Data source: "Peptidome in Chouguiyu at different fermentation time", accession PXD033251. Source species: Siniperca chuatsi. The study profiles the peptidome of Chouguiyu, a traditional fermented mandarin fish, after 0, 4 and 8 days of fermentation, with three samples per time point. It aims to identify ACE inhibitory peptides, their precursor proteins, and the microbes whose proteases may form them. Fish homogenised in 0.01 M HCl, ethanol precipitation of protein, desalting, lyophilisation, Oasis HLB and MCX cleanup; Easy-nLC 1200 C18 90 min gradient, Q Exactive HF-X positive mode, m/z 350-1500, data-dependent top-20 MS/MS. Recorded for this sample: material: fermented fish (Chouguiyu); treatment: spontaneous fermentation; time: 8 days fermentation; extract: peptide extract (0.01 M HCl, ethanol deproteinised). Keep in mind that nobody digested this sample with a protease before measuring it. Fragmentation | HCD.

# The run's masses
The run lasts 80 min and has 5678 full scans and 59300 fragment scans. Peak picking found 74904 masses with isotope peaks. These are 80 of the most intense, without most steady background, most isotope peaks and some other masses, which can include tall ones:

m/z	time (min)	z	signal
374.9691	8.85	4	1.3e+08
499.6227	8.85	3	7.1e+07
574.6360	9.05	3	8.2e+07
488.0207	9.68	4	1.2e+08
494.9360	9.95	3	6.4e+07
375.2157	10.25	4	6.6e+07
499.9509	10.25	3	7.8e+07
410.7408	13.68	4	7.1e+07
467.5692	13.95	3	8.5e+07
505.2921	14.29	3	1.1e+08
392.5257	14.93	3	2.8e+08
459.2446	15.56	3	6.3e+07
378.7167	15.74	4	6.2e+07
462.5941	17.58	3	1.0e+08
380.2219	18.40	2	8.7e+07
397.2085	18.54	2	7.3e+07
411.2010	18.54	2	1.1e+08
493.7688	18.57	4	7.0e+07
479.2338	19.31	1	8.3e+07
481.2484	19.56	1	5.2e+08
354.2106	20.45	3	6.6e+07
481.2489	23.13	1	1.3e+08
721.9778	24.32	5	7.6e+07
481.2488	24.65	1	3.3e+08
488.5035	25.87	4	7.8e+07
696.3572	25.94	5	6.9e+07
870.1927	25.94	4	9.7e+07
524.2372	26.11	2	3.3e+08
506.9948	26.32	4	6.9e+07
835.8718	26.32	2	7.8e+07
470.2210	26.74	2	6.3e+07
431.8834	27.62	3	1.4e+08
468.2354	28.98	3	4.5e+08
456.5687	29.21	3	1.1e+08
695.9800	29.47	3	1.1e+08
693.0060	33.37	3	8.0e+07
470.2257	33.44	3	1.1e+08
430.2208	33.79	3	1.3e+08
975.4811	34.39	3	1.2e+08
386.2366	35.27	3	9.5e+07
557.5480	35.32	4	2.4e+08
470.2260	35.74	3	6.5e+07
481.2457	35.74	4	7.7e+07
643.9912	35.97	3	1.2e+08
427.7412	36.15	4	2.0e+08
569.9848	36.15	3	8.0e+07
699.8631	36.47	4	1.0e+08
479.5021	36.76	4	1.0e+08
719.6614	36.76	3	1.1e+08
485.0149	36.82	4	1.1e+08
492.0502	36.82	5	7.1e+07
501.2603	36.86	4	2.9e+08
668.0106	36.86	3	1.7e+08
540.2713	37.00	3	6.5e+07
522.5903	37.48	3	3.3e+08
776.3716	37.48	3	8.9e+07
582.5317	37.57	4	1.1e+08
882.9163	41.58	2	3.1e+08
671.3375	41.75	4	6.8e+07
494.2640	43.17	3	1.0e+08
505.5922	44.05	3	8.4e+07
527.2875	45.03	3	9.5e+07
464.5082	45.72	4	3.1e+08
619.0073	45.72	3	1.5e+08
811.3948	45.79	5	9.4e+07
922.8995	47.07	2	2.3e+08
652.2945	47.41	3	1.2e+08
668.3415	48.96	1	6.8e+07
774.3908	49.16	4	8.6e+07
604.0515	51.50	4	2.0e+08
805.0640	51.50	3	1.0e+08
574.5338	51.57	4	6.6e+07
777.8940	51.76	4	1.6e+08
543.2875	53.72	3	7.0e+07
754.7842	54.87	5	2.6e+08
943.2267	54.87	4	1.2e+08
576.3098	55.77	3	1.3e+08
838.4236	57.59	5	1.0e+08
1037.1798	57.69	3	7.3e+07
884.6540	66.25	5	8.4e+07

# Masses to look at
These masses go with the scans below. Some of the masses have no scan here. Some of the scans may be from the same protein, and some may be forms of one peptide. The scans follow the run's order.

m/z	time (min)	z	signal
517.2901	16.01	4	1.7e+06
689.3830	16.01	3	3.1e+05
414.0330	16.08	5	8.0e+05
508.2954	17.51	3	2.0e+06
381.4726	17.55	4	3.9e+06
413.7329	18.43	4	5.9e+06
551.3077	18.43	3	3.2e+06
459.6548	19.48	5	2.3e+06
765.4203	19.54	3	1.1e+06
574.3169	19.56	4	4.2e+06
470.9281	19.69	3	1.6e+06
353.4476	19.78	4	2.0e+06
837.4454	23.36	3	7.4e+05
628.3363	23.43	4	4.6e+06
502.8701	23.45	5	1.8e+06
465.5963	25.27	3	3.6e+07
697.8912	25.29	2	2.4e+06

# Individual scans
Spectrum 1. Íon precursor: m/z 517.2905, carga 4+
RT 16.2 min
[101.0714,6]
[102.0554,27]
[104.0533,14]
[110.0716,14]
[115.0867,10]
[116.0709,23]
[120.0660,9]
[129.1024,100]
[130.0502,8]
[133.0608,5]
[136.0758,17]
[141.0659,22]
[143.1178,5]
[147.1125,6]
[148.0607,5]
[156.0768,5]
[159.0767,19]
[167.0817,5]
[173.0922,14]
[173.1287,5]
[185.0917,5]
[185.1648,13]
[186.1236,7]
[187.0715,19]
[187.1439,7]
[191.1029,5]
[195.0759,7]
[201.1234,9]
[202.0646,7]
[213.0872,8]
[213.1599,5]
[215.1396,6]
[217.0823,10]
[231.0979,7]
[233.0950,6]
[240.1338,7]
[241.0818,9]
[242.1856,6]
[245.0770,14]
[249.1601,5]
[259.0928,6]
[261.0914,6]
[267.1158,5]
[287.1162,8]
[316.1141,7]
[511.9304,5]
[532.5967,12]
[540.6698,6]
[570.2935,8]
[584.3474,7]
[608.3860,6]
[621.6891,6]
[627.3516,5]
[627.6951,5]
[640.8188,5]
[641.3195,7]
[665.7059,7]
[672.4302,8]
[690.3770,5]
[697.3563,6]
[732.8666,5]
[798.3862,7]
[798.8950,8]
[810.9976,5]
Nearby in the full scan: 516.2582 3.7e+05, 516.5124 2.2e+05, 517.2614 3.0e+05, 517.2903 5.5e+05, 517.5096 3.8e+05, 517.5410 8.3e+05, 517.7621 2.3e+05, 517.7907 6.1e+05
Peak labels:
120.0660 → y1 +T
191.1029 → y2 +A
690.3770 → y7
608.3860 → y12^2+
672.4302 → y13^2+ +K
540.6698 → y15^3+ +YL
584.3474 → y16^3+ +M
627.3516 → y17^3+ +E
665.7059 → y18^3+ +D
187.0715 → b2 +AD
316.1141 → b3 +E
102.0554 → y1-H2O
173.0922 → y2-H2O
159.0767 → a2
104.0533 → M immonium
136.0758 → Y immonium
Suggested sequence: ADEMYLKGKLVKKEGGKAT
Match confidence: confident

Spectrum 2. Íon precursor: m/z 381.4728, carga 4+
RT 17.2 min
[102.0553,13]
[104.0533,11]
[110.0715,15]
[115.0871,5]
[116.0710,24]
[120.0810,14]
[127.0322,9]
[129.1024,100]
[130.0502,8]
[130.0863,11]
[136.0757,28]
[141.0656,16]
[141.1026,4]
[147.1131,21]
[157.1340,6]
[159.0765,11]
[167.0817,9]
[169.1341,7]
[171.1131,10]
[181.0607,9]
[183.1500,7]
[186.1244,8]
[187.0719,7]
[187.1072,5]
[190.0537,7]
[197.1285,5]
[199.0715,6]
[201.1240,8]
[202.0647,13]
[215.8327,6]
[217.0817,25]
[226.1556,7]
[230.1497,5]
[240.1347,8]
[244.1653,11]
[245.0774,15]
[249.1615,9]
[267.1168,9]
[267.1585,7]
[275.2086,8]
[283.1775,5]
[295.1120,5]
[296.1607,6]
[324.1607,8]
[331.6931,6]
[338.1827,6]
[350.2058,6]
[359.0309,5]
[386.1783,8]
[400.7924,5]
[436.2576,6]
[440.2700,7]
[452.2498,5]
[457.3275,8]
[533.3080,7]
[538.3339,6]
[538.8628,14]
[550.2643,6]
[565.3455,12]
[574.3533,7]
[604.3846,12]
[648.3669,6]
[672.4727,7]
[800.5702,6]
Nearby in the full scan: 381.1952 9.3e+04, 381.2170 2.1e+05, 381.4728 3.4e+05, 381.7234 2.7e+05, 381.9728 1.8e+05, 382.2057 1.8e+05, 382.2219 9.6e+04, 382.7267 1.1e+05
Peak labels:
147.1131 → y1 +K
275.2086 → y2 +K
672.4727 → y6
800.5702 → y7 +K
400.7924 → y7^2+
457.3275 → y8^2+ +L
538.8628 → y9^2+ +Y
604.3846 → y10^2+ +M
187.0719 → b2 +AD
129.1024 → y1-H2O
130.0863 → y1-NH3
159.0765 → a2
102.0553 → E immonium
104.0533 → M immonium
136.0757 → Y immonium
Suggested sequence: ADEMYLKGKLVKK
Match confidence: confident

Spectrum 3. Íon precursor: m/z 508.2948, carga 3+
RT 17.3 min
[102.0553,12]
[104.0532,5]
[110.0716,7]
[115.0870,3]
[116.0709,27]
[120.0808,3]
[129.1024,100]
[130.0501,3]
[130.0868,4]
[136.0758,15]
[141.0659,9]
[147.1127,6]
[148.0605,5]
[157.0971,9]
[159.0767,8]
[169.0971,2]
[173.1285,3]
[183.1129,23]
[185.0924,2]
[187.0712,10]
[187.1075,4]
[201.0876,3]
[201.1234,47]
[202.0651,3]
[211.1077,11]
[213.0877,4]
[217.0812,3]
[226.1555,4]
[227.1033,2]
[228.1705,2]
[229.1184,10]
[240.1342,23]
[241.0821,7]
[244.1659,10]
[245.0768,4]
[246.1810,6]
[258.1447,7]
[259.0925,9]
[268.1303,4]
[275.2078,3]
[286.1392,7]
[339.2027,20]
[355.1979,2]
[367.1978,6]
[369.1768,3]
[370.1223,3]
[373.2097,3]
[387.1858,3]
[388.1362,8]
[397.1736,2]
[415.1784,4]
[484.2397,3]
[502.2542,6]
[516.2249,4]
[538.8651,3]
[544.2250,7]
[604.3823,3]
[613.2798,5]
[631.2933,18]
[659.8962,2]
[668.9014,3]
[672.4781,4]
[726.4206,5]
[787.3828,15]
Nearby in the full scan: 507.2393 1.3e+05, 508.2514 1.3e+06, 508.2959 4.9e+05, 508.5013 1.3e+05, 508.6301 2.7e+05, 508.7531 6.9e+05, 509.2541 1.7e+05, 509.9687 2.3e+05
Same neutral mass as scan 2, at another charge and at about the same time. Shared peaks include that scan's b2, y1, y2, y6, y9^2+ and y10^2+.
Peak labels:
147.1127 → y1 +K
275.2078 → y2 +K
672.4781 → y6
538.8651 → y9^2+ +YLK
604.3823 → y10^2+ +M
668.9014 → y11^2+ +E
726.4206 → y12^2+ +D
187.0712 → b2 +AD
129.1024 → y1-H2O
130.0868 → y1-NH3
659.8962 → y11-H2O^2+
159.0767 → a2
102.0553 → E immonium
104.0532 → M immonium
136.0758 → Y immonium
Suggested sequence: ADEMYLKGKLVKK
Match confidence: fairly confident

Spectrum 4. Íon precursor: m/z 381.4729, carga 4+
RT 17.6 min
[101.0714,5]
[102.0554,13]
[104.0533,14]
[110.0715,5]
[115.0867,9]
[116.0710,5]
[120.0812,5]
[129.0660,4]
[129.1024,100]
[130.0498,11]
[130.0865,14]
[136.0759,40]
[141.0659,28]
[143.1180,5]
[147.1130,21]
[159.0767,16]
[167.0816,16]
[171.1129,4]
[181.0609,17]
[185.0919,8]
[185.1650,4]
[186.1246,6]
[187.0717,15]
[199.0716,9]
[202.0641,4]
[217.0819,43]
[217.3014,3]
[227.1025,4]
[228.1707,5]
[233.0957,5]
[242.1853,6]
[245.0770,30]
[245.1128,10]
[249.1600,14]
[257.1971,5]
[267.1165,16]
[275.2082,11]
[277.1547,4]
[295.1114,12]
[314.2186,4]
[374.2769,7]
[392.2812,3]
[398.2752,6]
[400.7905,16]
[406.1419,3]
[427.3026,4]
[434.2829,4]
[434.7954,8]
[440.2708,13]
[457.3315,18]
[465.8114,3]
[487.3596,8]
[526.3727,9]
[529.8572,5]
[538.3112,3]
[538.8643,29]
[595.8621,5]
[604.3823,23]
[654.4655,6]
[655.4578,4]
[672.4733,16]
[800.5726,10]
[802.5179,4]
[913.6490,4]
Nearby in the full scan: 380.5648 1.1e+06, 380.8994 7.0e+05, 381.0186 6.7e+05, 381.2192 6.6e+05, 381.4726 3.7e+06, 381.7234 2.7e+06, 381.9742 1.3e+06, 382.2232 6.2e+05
Same neutral mass as scan 3, in a different charge state and at about the same time. Shared peaks include scan 3's b2, y1, y2, y6, y9^2+ and y10^2+.
Peak labels:
147.1130 → y1 +K
275.2082 → y2 +K
374.2769 → y3 +V
487.3596 → y4 +L
672.4733 → y6 +GK
800.5726 → y7 +K
400.7905 → y7^2+
913.6490 → y8 +L
457.3315 → y8^2+
538.8643 → y9^2+ +Y
604.3823 → y10^2+ +M
187.0717 → b2 +AD
129.1024 → y1-H2O
130.0865 → y1-NH3
257.1971 → y2-H2O
392.2812 → y7-NH3^2+
159.0767 → a2
314.2186 → KGK internal
398.2752 → GKLV internal
427.3026 → LKGK internal
102.0554 → E immonium
104.0533 → M immonium
136.0759 → Y immonium
Suggested sequence: ADEMYLKGKLVKK
Match confidence: confident

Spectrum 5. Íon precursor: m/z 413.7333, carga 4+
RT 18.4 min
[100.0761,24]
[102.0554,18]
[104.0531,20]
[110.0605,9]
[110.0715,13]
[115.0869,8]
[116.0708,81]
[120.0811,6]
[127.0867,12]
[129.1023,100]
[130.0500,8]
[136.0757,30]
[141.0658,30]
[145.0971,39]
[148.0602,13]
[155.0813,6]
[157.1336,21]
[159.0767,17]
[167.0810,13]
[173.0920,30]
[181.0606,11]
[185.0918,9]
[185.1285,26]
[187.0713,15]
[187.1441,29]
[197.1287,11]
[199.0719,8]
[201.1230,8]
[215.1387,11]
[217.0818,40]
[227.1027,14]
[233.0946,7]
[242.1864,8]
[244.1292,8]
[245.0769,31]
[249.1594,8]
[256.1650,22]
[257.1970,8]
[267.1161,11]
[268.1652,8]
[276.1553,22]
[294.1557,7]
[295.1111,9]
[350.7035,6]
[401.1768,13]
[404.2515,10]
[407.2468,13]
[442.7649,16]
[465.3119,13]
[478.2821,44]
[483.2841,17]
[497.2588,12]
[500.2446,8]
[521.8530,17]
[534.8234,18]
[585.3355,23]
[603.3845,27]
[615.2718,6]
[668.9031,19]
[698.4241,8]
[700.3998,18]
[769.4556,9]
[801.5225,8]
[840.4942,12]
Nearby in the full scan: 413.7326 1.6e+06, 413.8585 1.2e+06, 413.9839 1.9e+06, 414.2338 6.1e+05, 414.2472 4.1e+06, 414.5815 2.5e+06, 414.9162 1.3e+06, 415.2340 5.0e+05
Compared with scan 3, the neutral mass is about 129.04 Da heavier. The peaks in common include scan 3's b2. Moved by the same mass, divided by the ion's charge: scan 3's y1 to 276.1553 (y2 here), y2 to 404.2515 (y3 here), y6 to 801.5225 (y7 here), y9^2+ to 603.3845 (y10^2+ here), y10^2+ to 668.9031 (y11^2+ here).
Peak labels:
148.0602 → y1 +E
276.1553 → y2 +K
404.2515 → y3 +K
801.5225 → y7
465.3119 → y8^2+ +K
521.8530 → y9^2+ +L
603.3845 → y10^2+ +Y
668.9031 → y11^2+ +M
187.0713 → b2 +AD
130.0500 → y1-H2O
159.0767 → a2
102.0554 → E immonium
104.0531 → M immonium
136.0757 → Y immonium
Suggested sequence: ADEMYLKGKLVKKE
Match confidence: confident

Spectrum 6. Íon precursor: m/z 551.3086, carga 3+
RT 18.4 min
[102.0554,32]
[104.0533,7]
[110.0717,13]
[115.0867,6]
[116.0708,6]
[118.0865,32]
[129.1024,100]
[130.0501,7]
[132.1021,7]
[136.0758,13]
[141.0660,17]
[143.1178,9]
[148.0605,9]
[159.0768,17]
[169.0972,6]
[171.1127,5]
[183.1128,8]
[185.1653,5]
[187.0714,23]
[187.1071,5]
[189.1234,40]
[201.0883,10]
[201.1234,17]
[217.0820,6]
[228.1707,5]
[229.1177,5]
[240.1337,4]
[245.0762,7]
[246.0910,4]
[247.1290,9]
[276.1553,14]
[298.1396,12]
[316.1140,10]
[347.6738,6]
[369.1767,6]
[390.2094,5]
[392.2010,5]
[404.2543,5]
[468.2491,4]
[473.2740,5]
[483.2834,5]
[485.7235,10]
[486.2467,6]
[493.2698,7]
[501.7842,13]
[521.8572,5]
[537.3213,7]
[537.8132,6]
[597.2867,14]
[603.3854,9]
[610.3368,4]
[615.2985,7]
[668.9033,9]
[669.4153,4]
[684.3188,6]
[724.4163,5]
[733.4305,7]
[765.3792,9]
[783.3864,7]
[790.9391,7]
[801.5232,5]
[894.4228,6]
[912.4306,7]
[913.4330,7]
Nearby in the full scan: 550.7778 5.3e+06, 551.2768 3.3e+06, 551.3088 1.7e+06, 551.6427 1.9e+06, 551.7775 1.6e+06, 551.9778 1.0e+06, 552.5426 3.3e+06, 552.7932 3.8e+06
The same neutral mass as scan 5, in a different charge state and at about the same time. The peaks in common include scan 5's b2, y1, y2, y3, y7, y9^2+, y10^2+ and y11^2+.
Peak labels:
148.0605 → y1 +E
276.1553 → y2 +K
404.2543 → y3 +K
801.5232 → y7
521.8572 → y9^2+ +LK
603.3854 → y10^2+ +Y
668.9033 → y11^2+ +M
733.4305 → y12^2+ +E
790.9391 → y13^2+ +D
187.0714 → b2 +AD
316.1140 → b3 +E
130.0501 → y1-H2O
724.4163 → y12-H2O^2+
159.0768 → a2
102.0554 → E immonium
104.0533 → M immonium
136.0758 → Y immonium
Suggested sequence: ADEMYLKGKLVKKE
Match confidence: confident

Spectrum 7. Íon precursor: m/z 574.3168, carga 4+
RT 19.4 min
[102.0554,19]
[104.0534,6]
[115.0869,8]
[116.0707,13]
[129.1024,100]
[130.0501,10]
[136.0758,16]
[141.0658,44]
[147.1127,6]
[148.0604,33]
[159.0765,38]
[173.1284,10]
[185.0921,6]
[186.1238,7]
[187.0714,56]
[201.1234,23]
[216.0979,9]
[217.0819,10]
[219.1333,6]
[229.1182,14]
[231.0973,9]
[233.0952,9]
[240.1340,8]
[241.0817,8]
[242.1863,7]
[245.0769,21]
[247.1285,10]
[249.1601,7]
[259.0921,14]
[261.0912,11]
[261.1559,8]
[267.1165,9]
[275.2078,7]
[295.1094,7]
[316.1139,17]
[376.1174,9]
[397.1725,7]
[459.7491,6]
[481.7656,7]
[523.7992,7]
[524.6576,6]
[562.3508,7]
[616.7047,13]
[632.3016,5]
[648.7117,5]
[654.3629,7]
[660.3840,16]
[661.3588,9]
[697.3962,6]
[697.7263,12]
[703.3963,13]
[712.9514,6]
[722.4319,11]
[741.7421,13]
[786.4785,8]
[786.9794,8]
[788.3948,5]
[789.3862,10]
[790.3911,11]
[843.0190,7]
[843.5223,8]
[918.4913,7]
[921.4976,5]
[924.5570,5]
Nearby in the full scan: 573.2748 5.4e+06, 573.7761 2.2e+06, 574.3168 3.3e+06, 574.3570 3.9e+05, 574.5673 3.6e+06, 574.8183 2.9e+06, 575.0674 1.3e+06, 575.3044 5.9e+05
Compared with scan 1, this peptide measures about 228.11 Da heavier. Recurring here: scan 1's b2 and b3. Shifted by that mass, divided by the ion's charge: scan 1's y7 to 918.4913 (y9 here), y12^2+ to 722.4319 (y14^2+ here), y13^2+ to 786.4785 (y15^2+ here), y15^3+ to 616.7047 (y17^3+ here), y16^3+ to 660.3840 (y18^3+ here).
Peak labels:
148.0604 → y1 +E
247.1285 → y2 +V
661.3588 → y7
790.3911 → y8 +E
918.4913 → y9 +K
459.7491 → y9^2+
523.7992 → y10^2+ +K
722.4319 → y14^2+
786.4785 → y15^2+ +K
524.6576 → y15^3+
843.0190 → y16^2+ +L
562.3508 → y16^3+
924.5570 → y17^2+ +Y
616.7047 → y17^3+
660.3840 → y18^3+ +M
703.3963 → y19^3+ +E
741.7421 → y20^3+ +D
187.0714 → b2 +AD
316.1139 → b3 +E
130.0501 → y1-H2O
229.1182 → y2-H2O
159.0765 → a2
173.1284 → TV-CO internal
186.1238 → KG internal
201.1234 → TV internal
217.0819 → DE-CO internal
233.0952 → EM-CO internal
242.1863 → LK internal
245.0769 → DE internal
261.0912 → EM internal
267.1165 → MY-CO internal
295.1094 → MY internal
376.1174 → DEM internal
102.0554 → E immonium
104.0534 → M immonium
136.0758 → Y immonium
786.9794 → y15^2+ isotope
843.5223 → y16^2+ isotope
Suggested sequence: ADEMYLKGKLVKKEGGKATVE
Match confidence: confident

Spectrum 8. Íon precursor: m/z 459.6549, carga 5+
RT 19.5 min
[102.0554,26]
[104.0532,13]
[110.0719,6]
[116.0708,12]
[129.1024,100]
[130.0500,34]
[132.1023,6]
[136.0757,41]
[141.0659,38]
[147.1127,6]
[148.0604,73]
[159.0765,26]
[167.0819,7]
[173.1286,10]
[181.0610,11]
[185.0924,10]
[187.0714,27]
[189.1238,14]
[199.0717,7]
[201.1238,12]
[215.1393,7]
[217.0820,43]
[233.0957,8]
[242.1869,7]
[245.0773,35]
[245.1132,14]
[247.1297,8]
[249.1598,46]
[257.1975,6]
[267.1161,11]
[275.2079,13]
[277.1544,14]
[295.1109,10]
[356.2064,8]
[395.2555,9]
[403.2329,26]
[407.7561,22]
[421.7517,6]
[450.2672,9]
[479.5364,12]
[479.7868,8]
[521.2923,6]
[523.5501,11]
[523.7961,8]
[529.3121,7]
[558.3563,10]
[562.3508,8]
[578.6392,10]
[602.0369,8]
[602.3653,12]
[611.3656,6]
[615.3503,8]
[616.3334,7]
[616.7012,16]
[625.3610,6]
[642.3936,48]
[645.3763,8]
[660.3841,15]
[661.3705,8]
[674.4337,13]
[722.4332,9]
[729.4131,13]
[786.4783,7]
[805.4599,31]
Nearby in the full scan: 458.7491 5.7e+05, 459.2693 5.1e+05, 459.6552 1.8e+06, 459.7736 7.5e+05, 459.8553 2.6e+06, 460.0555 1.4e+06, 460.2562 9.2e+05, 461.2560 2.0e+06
The same neutral mass as scan 7, in a different charge state and at about the same time. Shared peaks include that scan's y1, y2, y10^2+, y14^2+, y15^2+, y16^3+, y17^3+ and y18^3+.
Peak labels:
148.0604 → y1 +E
247.1297 → y2 +V
523.7961 → y10^2+
722.4332 → y14^2+
786.4783 → y15^2+ +K
562.3508 → y16^3+ +L
616.7012 → y17^3+ +Y
660.3841 → y18^3+ +M
187.0714 → b2 +AD
130.0500 → y1-H2O
159.0765 → a2
102.0554 → E immonium
104.0532 → M immonium
136.0757 → Y immonium
Suggested sequence: ADEMYLKGKLVKKEGGKATVE
Match confidence: fairly confident

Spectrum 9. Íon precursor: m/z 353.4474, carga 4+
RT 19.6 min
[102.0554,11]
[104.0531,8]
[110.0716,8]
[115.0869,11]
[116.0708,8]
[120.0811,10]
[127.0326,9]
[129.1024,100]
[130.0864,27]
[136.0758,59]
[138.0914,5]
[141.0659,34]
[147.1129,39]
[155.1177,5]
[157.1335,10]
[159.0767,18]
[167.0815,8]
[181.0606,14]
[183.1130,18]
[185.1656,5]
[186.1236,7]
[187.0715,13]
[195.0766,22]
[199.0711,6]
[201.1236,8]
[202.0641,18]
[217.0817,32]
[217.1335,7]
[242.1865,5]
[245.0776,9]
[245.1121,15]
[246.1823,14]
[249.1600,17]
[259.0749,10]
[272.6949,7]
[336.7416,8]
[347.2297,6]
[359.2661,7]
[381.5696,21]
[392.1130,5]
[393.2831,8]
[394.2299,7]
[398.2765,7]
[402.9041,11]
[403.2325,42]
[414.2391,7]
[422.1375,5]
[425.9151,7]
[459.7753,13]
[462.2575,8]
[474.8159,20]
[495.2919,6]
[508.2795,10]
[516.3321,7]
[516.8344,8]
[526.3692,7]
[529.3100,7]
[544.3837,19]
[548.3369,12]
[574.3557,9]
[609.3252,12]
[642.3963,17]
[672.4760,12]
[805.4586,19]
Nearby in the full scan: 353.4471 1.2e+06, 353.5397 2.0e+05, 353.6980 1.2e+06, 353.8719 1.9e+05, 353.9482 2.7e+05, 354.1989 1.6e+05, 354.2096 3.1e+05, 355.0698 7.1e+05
Relative to scan 2, the neutral mass is about 112.10 Da lighter. Recurring here: scan 2's b2 and y1. Moved by the same mass, divided by the ion's charge: scan 2's y10^2+ to 548.3369 (y9^2+ here).
Peak labels:
147.1129 → y1 +K
246.1823 → y2 +V
359.2661 → y3 +L
544.3837 → y5 +GK
272.6949 → y5^2+
672.4760 → y6 +K
336.7416 → y6^2+
393.2831 → y7^2+ +L
474.8159 → y8^2+ +Y
548.3369 → y9^2+ +M[+15.9949]
187.0715 → b2 +AD
129.1024 → y1-H2O
130.0864 → y1-NH3
516.3321 → y9-CH4SO^2+
159.0767 → a2
392.1130 → DEM[+15.9949] internal
398.2765 → GKLV internal
102.0554 → E immonium
104.0531 → M immonium
136.0758 → Y immonium
516.8344 → y9-CH4SO^2+ isotope
Suggested sequence: ADEM[+15.9949]YLKGKLVK
Match confidence: confident

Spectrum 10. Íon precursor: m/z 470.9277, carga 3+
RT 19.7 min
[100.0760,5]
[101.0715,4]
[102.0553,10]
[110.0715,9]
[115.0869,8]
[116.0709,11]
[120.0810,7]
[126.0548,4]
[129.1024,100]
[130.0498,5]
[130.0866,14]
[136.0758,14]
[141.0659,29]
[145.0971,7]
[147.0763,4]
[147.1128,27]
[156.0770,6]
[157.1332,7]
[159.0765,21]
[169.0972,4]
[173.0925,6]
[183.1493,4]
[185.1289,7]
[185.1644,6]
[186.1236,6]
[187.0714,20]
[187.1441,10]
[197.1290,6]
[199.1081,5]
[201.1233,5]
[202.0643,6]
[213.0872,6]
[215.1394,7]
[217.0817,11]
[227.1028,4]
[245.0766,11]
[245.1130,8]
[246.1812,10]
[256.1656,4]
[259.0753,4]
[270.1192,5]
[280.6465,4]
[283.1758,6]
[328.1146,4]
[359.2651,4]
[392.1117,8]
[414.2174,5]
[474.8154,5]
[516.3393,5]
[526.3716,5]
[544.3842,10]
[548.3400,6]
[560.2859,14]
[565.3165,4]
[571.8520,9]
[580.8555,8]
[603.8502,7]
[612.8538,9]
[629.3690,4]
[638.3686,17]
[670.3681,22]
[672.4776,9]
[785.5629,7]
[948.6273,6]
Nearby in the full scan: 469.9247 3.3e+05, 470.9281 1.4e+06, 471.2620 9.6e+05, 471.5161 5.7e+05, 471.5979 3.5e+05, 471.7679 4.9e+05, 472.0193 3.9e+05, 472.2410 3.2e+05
Same neutral mass as scan 9, at another charge and at about the same time. The peaks in common include that scan's b2, y1, y2, y3, y5, y6 and y8^2+.
Peak labels:
147.1128 → y1 +K
246.1812 → y2 +V
359.2651 → y3 +L
544.3842 → y5 +GK
672.4776 → y6 +K
785.5629 → y7 +L
948.6273 → y8 +Y
474.8154 → y8^2+
612.8538 → y10^2+ +EM[+15.9949]
670.3681 → y11^2+ +D
187.0714 → b2 +AD
129.1024 → y1-H2O
130.0866 → y1-NH3
580.8555 → y10-CH4SO^2+
603.8502 → y10-H2O^2+
638.3686 → y11-CH4SO^2+
159.0765 → a2
392.1117 → DEM[+15.9949] internal
102.0553 → E immonium
136.0758 → Y immonium
Suggested sequence: ADEM[+15.9949]YLKGKLVK
Match confidence: confident

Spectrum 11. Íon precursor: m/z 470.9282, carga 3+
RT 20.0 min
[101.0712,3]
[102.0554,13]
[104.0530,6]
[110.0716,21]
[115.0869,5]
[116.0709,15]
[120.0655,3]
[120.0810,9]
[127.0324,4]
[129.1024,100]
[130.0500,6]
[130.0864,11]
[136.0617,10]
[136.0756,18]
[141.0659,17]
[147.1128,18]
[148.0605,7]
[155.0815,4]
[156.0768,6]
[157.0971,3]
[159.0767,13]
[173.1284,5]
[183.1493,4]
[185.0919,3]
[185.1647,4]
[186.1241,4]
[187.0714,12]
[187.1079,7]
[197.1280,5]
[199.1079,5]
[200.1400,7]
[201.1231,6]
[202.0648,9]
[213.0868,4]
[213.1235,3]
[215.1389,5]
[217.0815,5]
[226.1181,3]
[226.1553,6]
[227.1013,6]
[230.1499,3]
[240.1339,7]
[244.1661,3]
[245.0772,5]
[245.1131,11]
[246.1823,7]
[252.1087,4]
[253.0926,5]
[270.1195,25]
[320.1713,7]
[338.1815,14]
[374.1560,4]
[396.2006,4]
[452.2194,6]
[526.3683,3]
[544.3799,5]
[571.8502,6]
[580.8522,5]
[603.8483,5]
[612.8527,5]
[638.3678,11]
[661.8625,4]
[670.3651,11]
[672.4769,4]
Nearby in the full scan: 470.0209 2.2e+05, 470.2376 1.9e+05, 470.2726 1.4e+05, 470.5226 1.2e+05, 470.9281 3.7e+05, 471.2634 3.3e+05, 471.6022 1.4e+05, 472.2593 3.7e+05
Same precursor as scan 10 and at about the same time. The peaks in common include that scan's b2, y1, y2, y5, y6, y10^2+ and y11^2+.
Peak labels:
147.1128 → y1 +K
246.1823 → y2 +V
544.3799 → y5 +GKL
672.4769 → y6 +K
612.8527 → y10^2+
670.3651 → y11^2+ +D
187.0714 → b2 +AD
129.1024 → y1-H2O
130.0864 → y1-NH3
580.8522 → y10-CH4SO^2+
603.8483 → y10-H2O^2+
638.3678 → y11-CH4SO^2+
661.8625 → y11-NH3^2+
159.0767 → a2
102.0554 → E immonium
104.0530 → M immonium
136.0756 → Y immonium
Suggested sequence: ADEM[+15.9949]YLKGKLVK
Match confidence: confident

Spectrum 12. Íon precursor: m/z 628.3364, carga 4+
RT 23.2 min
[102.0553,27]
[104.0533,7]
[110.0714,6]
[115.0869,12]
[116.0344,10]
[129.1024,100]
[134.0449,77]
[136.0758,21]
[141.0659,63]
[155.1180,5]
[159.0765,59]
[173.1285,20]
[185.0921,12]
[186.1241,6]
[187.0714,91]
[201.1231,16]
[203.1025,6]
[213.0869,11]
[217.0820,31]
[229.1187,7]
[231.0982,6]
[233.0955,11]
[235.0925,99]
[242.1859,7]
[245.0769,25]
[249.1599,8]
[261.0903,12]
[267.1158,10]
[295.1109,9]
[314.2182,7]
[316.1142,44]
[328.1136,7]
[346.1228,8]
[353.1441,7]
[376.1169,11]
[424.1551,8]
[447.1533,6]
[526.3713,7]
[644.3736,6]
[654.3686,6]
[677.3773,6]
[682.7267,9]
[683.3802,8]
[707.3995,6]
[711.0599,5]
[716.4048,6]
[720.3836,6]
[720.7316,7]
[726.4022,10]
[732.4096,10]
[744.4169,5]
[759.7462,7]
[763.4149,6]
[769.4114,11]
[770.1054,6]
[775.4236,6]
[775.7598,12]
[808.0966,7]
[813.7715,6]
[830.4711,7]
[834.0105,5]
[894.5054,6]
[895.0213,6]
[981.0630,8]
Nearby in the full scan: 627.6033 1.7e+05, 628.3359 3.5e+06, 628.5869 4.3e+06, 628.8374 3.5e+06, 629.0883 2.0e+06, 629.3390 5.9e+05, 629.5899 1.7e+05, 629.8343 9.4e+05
Relative to scan 8, the neutral mass is about 216.08 Da heavier. Recurring here: scan 8's b2. Shifted by that mass, divided by the ion's charge: scan 8's y14^2+ to 830.4711 (y16^2+ here), y18^3+ to 732.4096 (y20^3+ here).
Peak labels:
134.0449 → y1 +D
235.0925 → y2 +T
830.4711 → y16^2+
732.4096 → y20^3+
775.4236 → y21^3+ +E
813.7715 → y22^3+ +D
187.0714 → b2 +AD
316.1142 → b3 +E
447.1533 → b4 +M
683.3802 → b19^3+
716.4048 → b20^3+ +V
116.0344 → y1-H2O
217.0820 → y2-H2O
346.1228 → y3-H2O
744.4169 → b13-NH3^2+
159.0765 → a2
173.1285 → TV-CO internal
186.1241 → KG internal
201.1231 → TV internal
203.1025 → ET-CO internal
213.0869 → ET-H2O internal
229.1187 → VE internal
231.0982 → ET internal
233.0955 → EM-CO internal
242.1859 → LK internal
245.0769 → DE internal
261.0903 → EM internal
267.1158 → MY-CO internal
295.1109 → MY internal
314.2182 → KGK internal
376.1169 → DEM internal
424.1551 → EMY internal
102.0553 → E immonium
104.0533 → M immonium
136.0758 → Y immonium
775.7598 → y21^3+ isotope
Suggested sequence: ADEMYLKGKLVKKEGGKATVETD
Match confidence: fairly confident

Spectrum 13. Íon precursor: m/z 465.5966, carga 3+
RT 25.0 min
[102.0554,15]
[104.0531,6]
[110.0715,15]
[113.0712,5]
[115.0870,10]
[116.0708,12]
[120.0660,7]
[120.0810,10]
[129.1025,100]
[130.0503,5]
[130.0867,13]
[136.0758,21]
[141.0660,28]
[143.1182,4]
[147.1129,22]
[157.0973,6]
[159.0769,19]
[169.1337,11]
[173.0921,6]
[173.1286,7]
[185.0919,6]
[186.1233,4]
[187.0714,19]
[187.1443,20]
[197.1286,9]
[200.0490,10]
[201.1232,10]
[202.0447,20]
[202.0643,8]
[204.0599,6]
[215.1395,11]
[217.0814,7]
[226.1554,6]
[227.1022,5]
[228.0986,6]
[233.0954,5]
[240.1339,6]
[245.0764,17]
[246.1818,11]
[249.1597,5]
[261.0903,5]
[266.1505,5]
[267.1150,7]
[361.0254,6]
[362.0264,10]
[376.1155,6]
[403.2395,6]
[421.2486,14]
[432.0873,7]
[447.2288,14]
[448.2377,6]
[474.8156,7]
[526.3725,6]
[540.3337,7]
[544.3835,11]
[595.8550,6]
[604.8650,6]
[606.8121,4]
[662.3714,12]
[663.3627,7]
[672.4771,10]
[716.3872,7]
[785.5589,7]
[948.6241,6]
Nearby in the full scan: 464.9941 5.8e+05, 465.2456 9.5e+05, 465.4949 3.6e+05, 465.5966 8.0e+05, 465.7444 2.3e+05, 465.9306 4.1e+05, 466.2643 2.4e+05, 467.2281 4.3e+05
Relative to scan 9, this peptide measures about 15.99 Da lighter. Shared peaks include that scan's b2, y1, y2, y5, y6 and y8^2+. Moved by the same mass, divided by the ion's charge: scan 9's y9^2+ to 540.3337.
Peak labels:
147.1129 → y1 +K
246.1818 → y2 +V
544.3835 → y5 +GKL
672.4771 → y6 +K
785.5589 → y7 +L
948.6241 → y8 +Y
474.8156 → y8^2+
540.3337 → y9^2+ +M
662.3714 → y11^2+ +DE
187.0714 → b2 +AD
129.1025 → y1-H2O
130.0867 → y1-NH3
595.8550 → y10-H2O^2+
159.0769 → a2
376.1155 → DEM internal
102.0554 → E immonium
104.0531 → M immonium
136.0758 → Y immonium
Suggested sequence: ADEMYLKGKLVK
Match confidence: confident

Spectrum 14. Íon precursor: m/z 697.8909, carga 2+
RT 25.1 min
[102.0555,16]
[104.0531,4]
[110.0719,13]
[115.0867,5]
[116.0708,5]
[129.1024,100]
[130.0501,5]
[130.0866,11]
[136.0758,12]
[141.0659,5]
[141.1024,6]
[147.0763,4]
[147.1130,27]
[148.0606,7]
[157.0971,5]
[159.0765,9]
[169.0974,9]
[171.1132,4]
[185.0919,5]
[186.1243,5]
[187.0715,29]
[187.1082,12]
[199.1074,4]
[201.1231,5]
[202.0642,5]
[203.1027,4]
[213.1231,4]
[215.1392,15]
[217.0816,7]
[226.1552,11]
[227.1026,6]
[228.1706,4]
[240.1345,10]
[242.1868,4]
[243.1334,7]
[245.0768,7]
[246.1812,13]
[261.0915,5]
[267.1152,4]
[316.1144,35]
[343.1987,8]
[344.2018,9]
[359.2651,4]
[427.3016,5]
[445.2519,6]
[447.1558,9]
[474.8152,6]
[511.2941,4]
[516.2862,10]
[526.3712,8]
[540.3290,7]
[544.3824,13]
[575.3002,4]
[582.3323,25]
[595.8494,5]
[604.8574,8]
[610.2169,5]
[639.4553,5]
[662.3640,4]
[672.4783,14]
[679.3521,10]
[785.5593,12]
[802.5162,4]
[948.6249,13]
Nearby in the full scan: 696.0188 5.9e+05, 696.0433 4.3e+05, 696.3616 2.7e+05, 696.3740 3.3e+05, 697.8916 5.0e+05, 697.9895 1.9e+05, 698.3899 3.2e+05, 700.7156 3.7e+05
The same neutral mass as scan 13, in a different charge state and at about the same time. Recurring here: that scan's b2, y1, y2, y5, y6, y7, y8 and y8^2+.
Peak labels:
147.1130 → y1 +K
246.1812 → y2 +V
359.2651 → y3 +L
544.3824 → y5 +GK
672.4783 → y6 +K
785.5593 → y7 +L
948.6249 → y8 +Y
474.8152 → y8^2+
604.8574 → y10^2+ +EM
187.0715 → b2 +AD
316.1144 → b3 +E
447.1558 → b4 +M
610.2169 → b5 +Y
575.3002 → b10^2+
129.1024 → y1-H2O
130.0866 → y1-NH3
228.1706 → y2-H2O
595.8494 → y10-H2O^2+
159.0765 → a2
427.3016 → LKGK internal
102.0555 → E immonium
104.0531 → M immonium
136.0758 → Y immonium
Suggested sequence: ADEMYLKGKLVK
Match confidence: confident

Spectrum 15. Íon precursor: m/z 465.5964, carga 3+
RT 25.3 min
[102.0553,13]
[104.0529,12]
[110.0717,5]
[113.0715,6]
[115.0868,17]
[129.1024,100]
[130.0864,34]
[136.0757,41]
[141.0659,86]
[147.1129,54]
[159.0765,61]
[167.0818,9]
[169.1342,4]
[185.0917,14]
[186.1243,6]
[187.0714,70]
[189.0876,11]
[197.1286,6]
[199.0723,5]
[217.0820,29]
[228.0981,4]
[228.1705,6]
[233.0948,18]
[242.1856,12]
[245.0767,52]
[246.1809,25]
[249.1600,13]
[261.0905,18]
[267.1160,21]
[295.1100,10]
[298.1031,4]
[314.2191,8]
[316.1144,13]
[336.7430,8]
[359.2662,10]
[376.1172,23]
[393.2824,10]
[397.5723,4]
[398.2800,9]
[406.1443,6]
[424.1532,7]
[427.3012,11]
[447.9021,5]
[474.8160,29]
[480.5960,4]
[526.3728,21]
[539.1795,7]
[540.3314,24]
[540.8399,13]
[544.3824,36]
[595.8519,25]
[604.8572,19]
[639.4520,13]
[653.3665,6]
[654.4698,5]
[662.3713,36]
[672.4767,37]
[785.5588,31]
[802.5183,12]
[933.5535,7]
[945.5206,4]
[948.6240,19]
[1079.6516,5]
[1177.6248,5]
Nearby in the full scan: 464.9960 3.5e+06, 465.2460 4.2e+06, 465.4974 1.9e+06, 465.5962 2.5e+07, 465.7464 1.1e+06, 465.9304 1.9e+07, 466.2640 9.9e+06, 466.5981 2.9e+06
Same neutral mass as scan 14, in a different charge state and at about the same time. The peaks in common include scan 14's y2, y3, y5, y6, y7, y8, y8^2+ and y10^2+.
Peak labels:
147.1129 → y1 +K
246.1809 → y2 +V
359.2662 → y3 +L
544.3824 → y5 +GK
672.4767 → y6 +K
336.7430 → y6^2+
785.5588 → y7 +L
393.2824 → y7^2+
948.6240 → y8 +Y
474.8160 → y8^2+
540.3314 → y9^2+ +M
604.8572 → y10^2+ +E
662.3713 → y11^2+ +D
187.0714 → b2 +AD
316.1144 → b3 +E
129.1024 → y1-H2O
130.0864 → y1-NH3
228.1705 → y2-H2O
595.8519 → y10-H2O^2+
653.3665 → y11-H2O^2+
298.1031 → b3-H2O
159.0765 → a2
186.1243 → KG internal
217.0820 → DE-CO internal
233.0948 → EM-CO internal
242.1856 → LK internal
245.0767 → DE internal
261.0905 → EM internal
267.1160 → MY-CO internal
295.1100 → MY internal
314.2191 → KGK internal
376.1172 → DEM internal
406.1443 → EMY-H2O internal
424.1532 → EMY internal
427.3012 → LKGK internal
539.1795 → DEMY internal
102.0553 → E immonium
104.0529 → M immonium
136.0757 → Y immonium
Suggested sequence: ADEMYLKGKLVK
Match confidence: confident

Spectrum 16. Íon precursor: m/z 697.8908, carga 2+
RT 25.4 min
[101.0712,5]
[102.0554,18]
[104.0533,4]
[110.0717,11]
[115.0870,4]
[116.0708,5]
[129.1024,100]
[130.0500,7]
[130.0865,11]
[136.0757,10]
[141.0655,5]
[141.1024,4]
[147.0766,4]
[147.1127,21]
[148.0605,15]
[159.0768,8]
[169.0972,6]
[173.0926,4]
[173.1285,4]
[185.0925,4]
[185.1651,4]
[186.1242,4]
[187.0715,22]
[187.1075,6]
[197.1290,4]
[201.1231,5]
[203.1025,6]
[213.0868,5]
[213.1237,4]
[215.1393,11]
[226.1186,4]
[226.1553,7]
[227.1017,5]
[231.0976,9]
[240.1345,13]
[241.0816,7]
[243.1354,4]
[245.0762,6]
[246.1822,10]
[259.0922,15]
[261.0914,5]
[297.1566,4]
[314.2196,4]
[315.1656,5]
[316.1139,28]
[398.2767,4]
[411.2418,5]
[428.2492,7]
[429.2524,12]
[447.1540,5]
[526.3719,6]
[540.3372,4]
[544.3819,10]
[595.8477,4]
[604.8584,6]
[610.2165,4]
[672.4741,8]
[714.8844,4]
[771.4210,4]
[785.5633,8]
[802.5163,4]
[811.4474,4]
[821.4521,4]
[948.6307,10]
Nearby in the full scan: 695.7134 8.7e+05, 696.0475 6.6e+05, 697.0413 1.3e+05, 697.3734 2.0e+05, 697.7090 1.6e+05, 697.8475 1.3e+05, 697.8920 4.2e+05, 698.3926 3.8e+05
The same precursor as scan 14 and at about the same time. Recurring here: that scan's b5, y1, y2, y5, y6, y7, y8 and y10^2+.
Peak labels:
147.1127 → y1 +K
246.1822 → y2 +V
544.3819 → y5 +GKL
672.4741 → y6 +K
785.5633 → y7 +L
948.6307 → y8 +Y
540.3372 → y9^2+ +M
604.8584 → y10^2+ +E
187.0715 → b2 +AD
316.1139 → b3 +E
447.1540 → b4 +M
610.2165 → b5 +Y
129.1024 → y1-H2O
130.0865 → y1-NH3
595.8477 → y10-H2O^2+
159.0768 → a2
314.2196 → KGK internal
398.2767 → GKLV internal
102.0554 → E immonium
104.0533 → M immonium
136.0757 → Y immonium
Suggested sequence: ADEMYLKGKLVK
Match confidence: confident

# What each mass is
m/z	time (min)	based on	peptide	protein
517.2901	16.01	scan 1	ADEMYLKGKLVKKEGGKAT	Fast skeletal muscle myosin heavy chain isoform 3 (G0YU50)
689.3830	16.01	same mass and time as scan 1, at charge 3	ADEMYLKGKLVKKEGGKAT	Fast skeletal muscle myosin heavy chain isoform 3 (G0YU50)
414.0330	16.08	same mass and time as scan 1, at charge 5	ADEMYLKGKLVKKEGGKAT	Fast skeletal muscle myosin heavy chain isoform 3 (G0YU50)
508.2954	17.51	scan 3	ADEMYLKGKLVKK	Fast skeletal muscle myosin heavy chain isoform 3 (G0YU50)
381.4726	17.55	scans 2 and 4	ADEMYLKGKLVKK	Fast skeletal muscle myosin heavy chain isoform 3 (G0YU50)
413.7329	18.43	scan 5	ADEMYLKGKLVKKE	Fast skeletal muscle myosin heavy chain isoform 3 (G0YU50)
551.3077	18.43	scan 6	ADEMYLKGKLVKKE	Fast skeletal muscle myosin heavy chain isoform 3 (G0YU50)
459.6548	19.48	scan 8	ADEMYLKGKLVKKEGGKATVE	Fast skeletal muscle myosin heavy chain isoform 3 (G0YU50)
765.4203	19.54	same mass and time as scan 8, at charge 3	ADEMYLKGKLVKKEGGKATVE	Fast skeletal muscle myosin heavy chain isoform 3 (G0YU50)
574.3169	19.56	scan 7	ADEMYLKGKLVKKEGGKATVE	Fast skeletal muscle myosin heavy chain isoform 3 (G0YU50)
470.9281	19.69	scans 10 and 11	ADEM[+15.9949]YLKGKLVK	Fast skeletal muscle myosin heavy chain isoform 3 (G0YU50)
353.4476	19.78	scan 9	ADEM[+15.9949]YLKGKLVK	Fast skeletal muscle myosin heavy chain isoform 3 (G0YU50)
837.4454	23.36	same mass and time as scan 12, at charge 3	ADEMYLKGKLVKKEGGKATVETD	Fast skeletal muscle myosin heavy chain isoform 3 (G0YU50)
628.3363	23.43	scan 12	ADEMYLKGKLVKKEGGKATVETD	Fast skeletal muscle myosin heavy chain isoform 3 (G0YU50)
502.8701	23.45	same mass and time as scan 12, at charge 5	ADEMYLKGKLVKKEGGKATVETD	Fast skeletal muscle myosin heavy chain isoform 3 (G0YU50)
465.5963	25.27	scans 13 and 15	ADEMYLKGKLVK	Fast skeletal muscle myosin heavy chain isoform 3 (G0YU50)
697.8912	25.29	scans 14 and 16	ADEMYLKGKLVK	Fast skeletal muscle myosin heavy chain isoform 3 (G0YU50)

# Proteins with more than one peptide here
- Scans 1, 2, 3, 4, 5, 6, 7, 8, 9, 10, 11, 12, 13, 14, 15 and 16: 6 peptides of Fast skeletal muscle myosin heavy chain isoform 3 (G0YU50, Siniperca chuatsi). These scans cover residues 43-65 of its 1937 residues.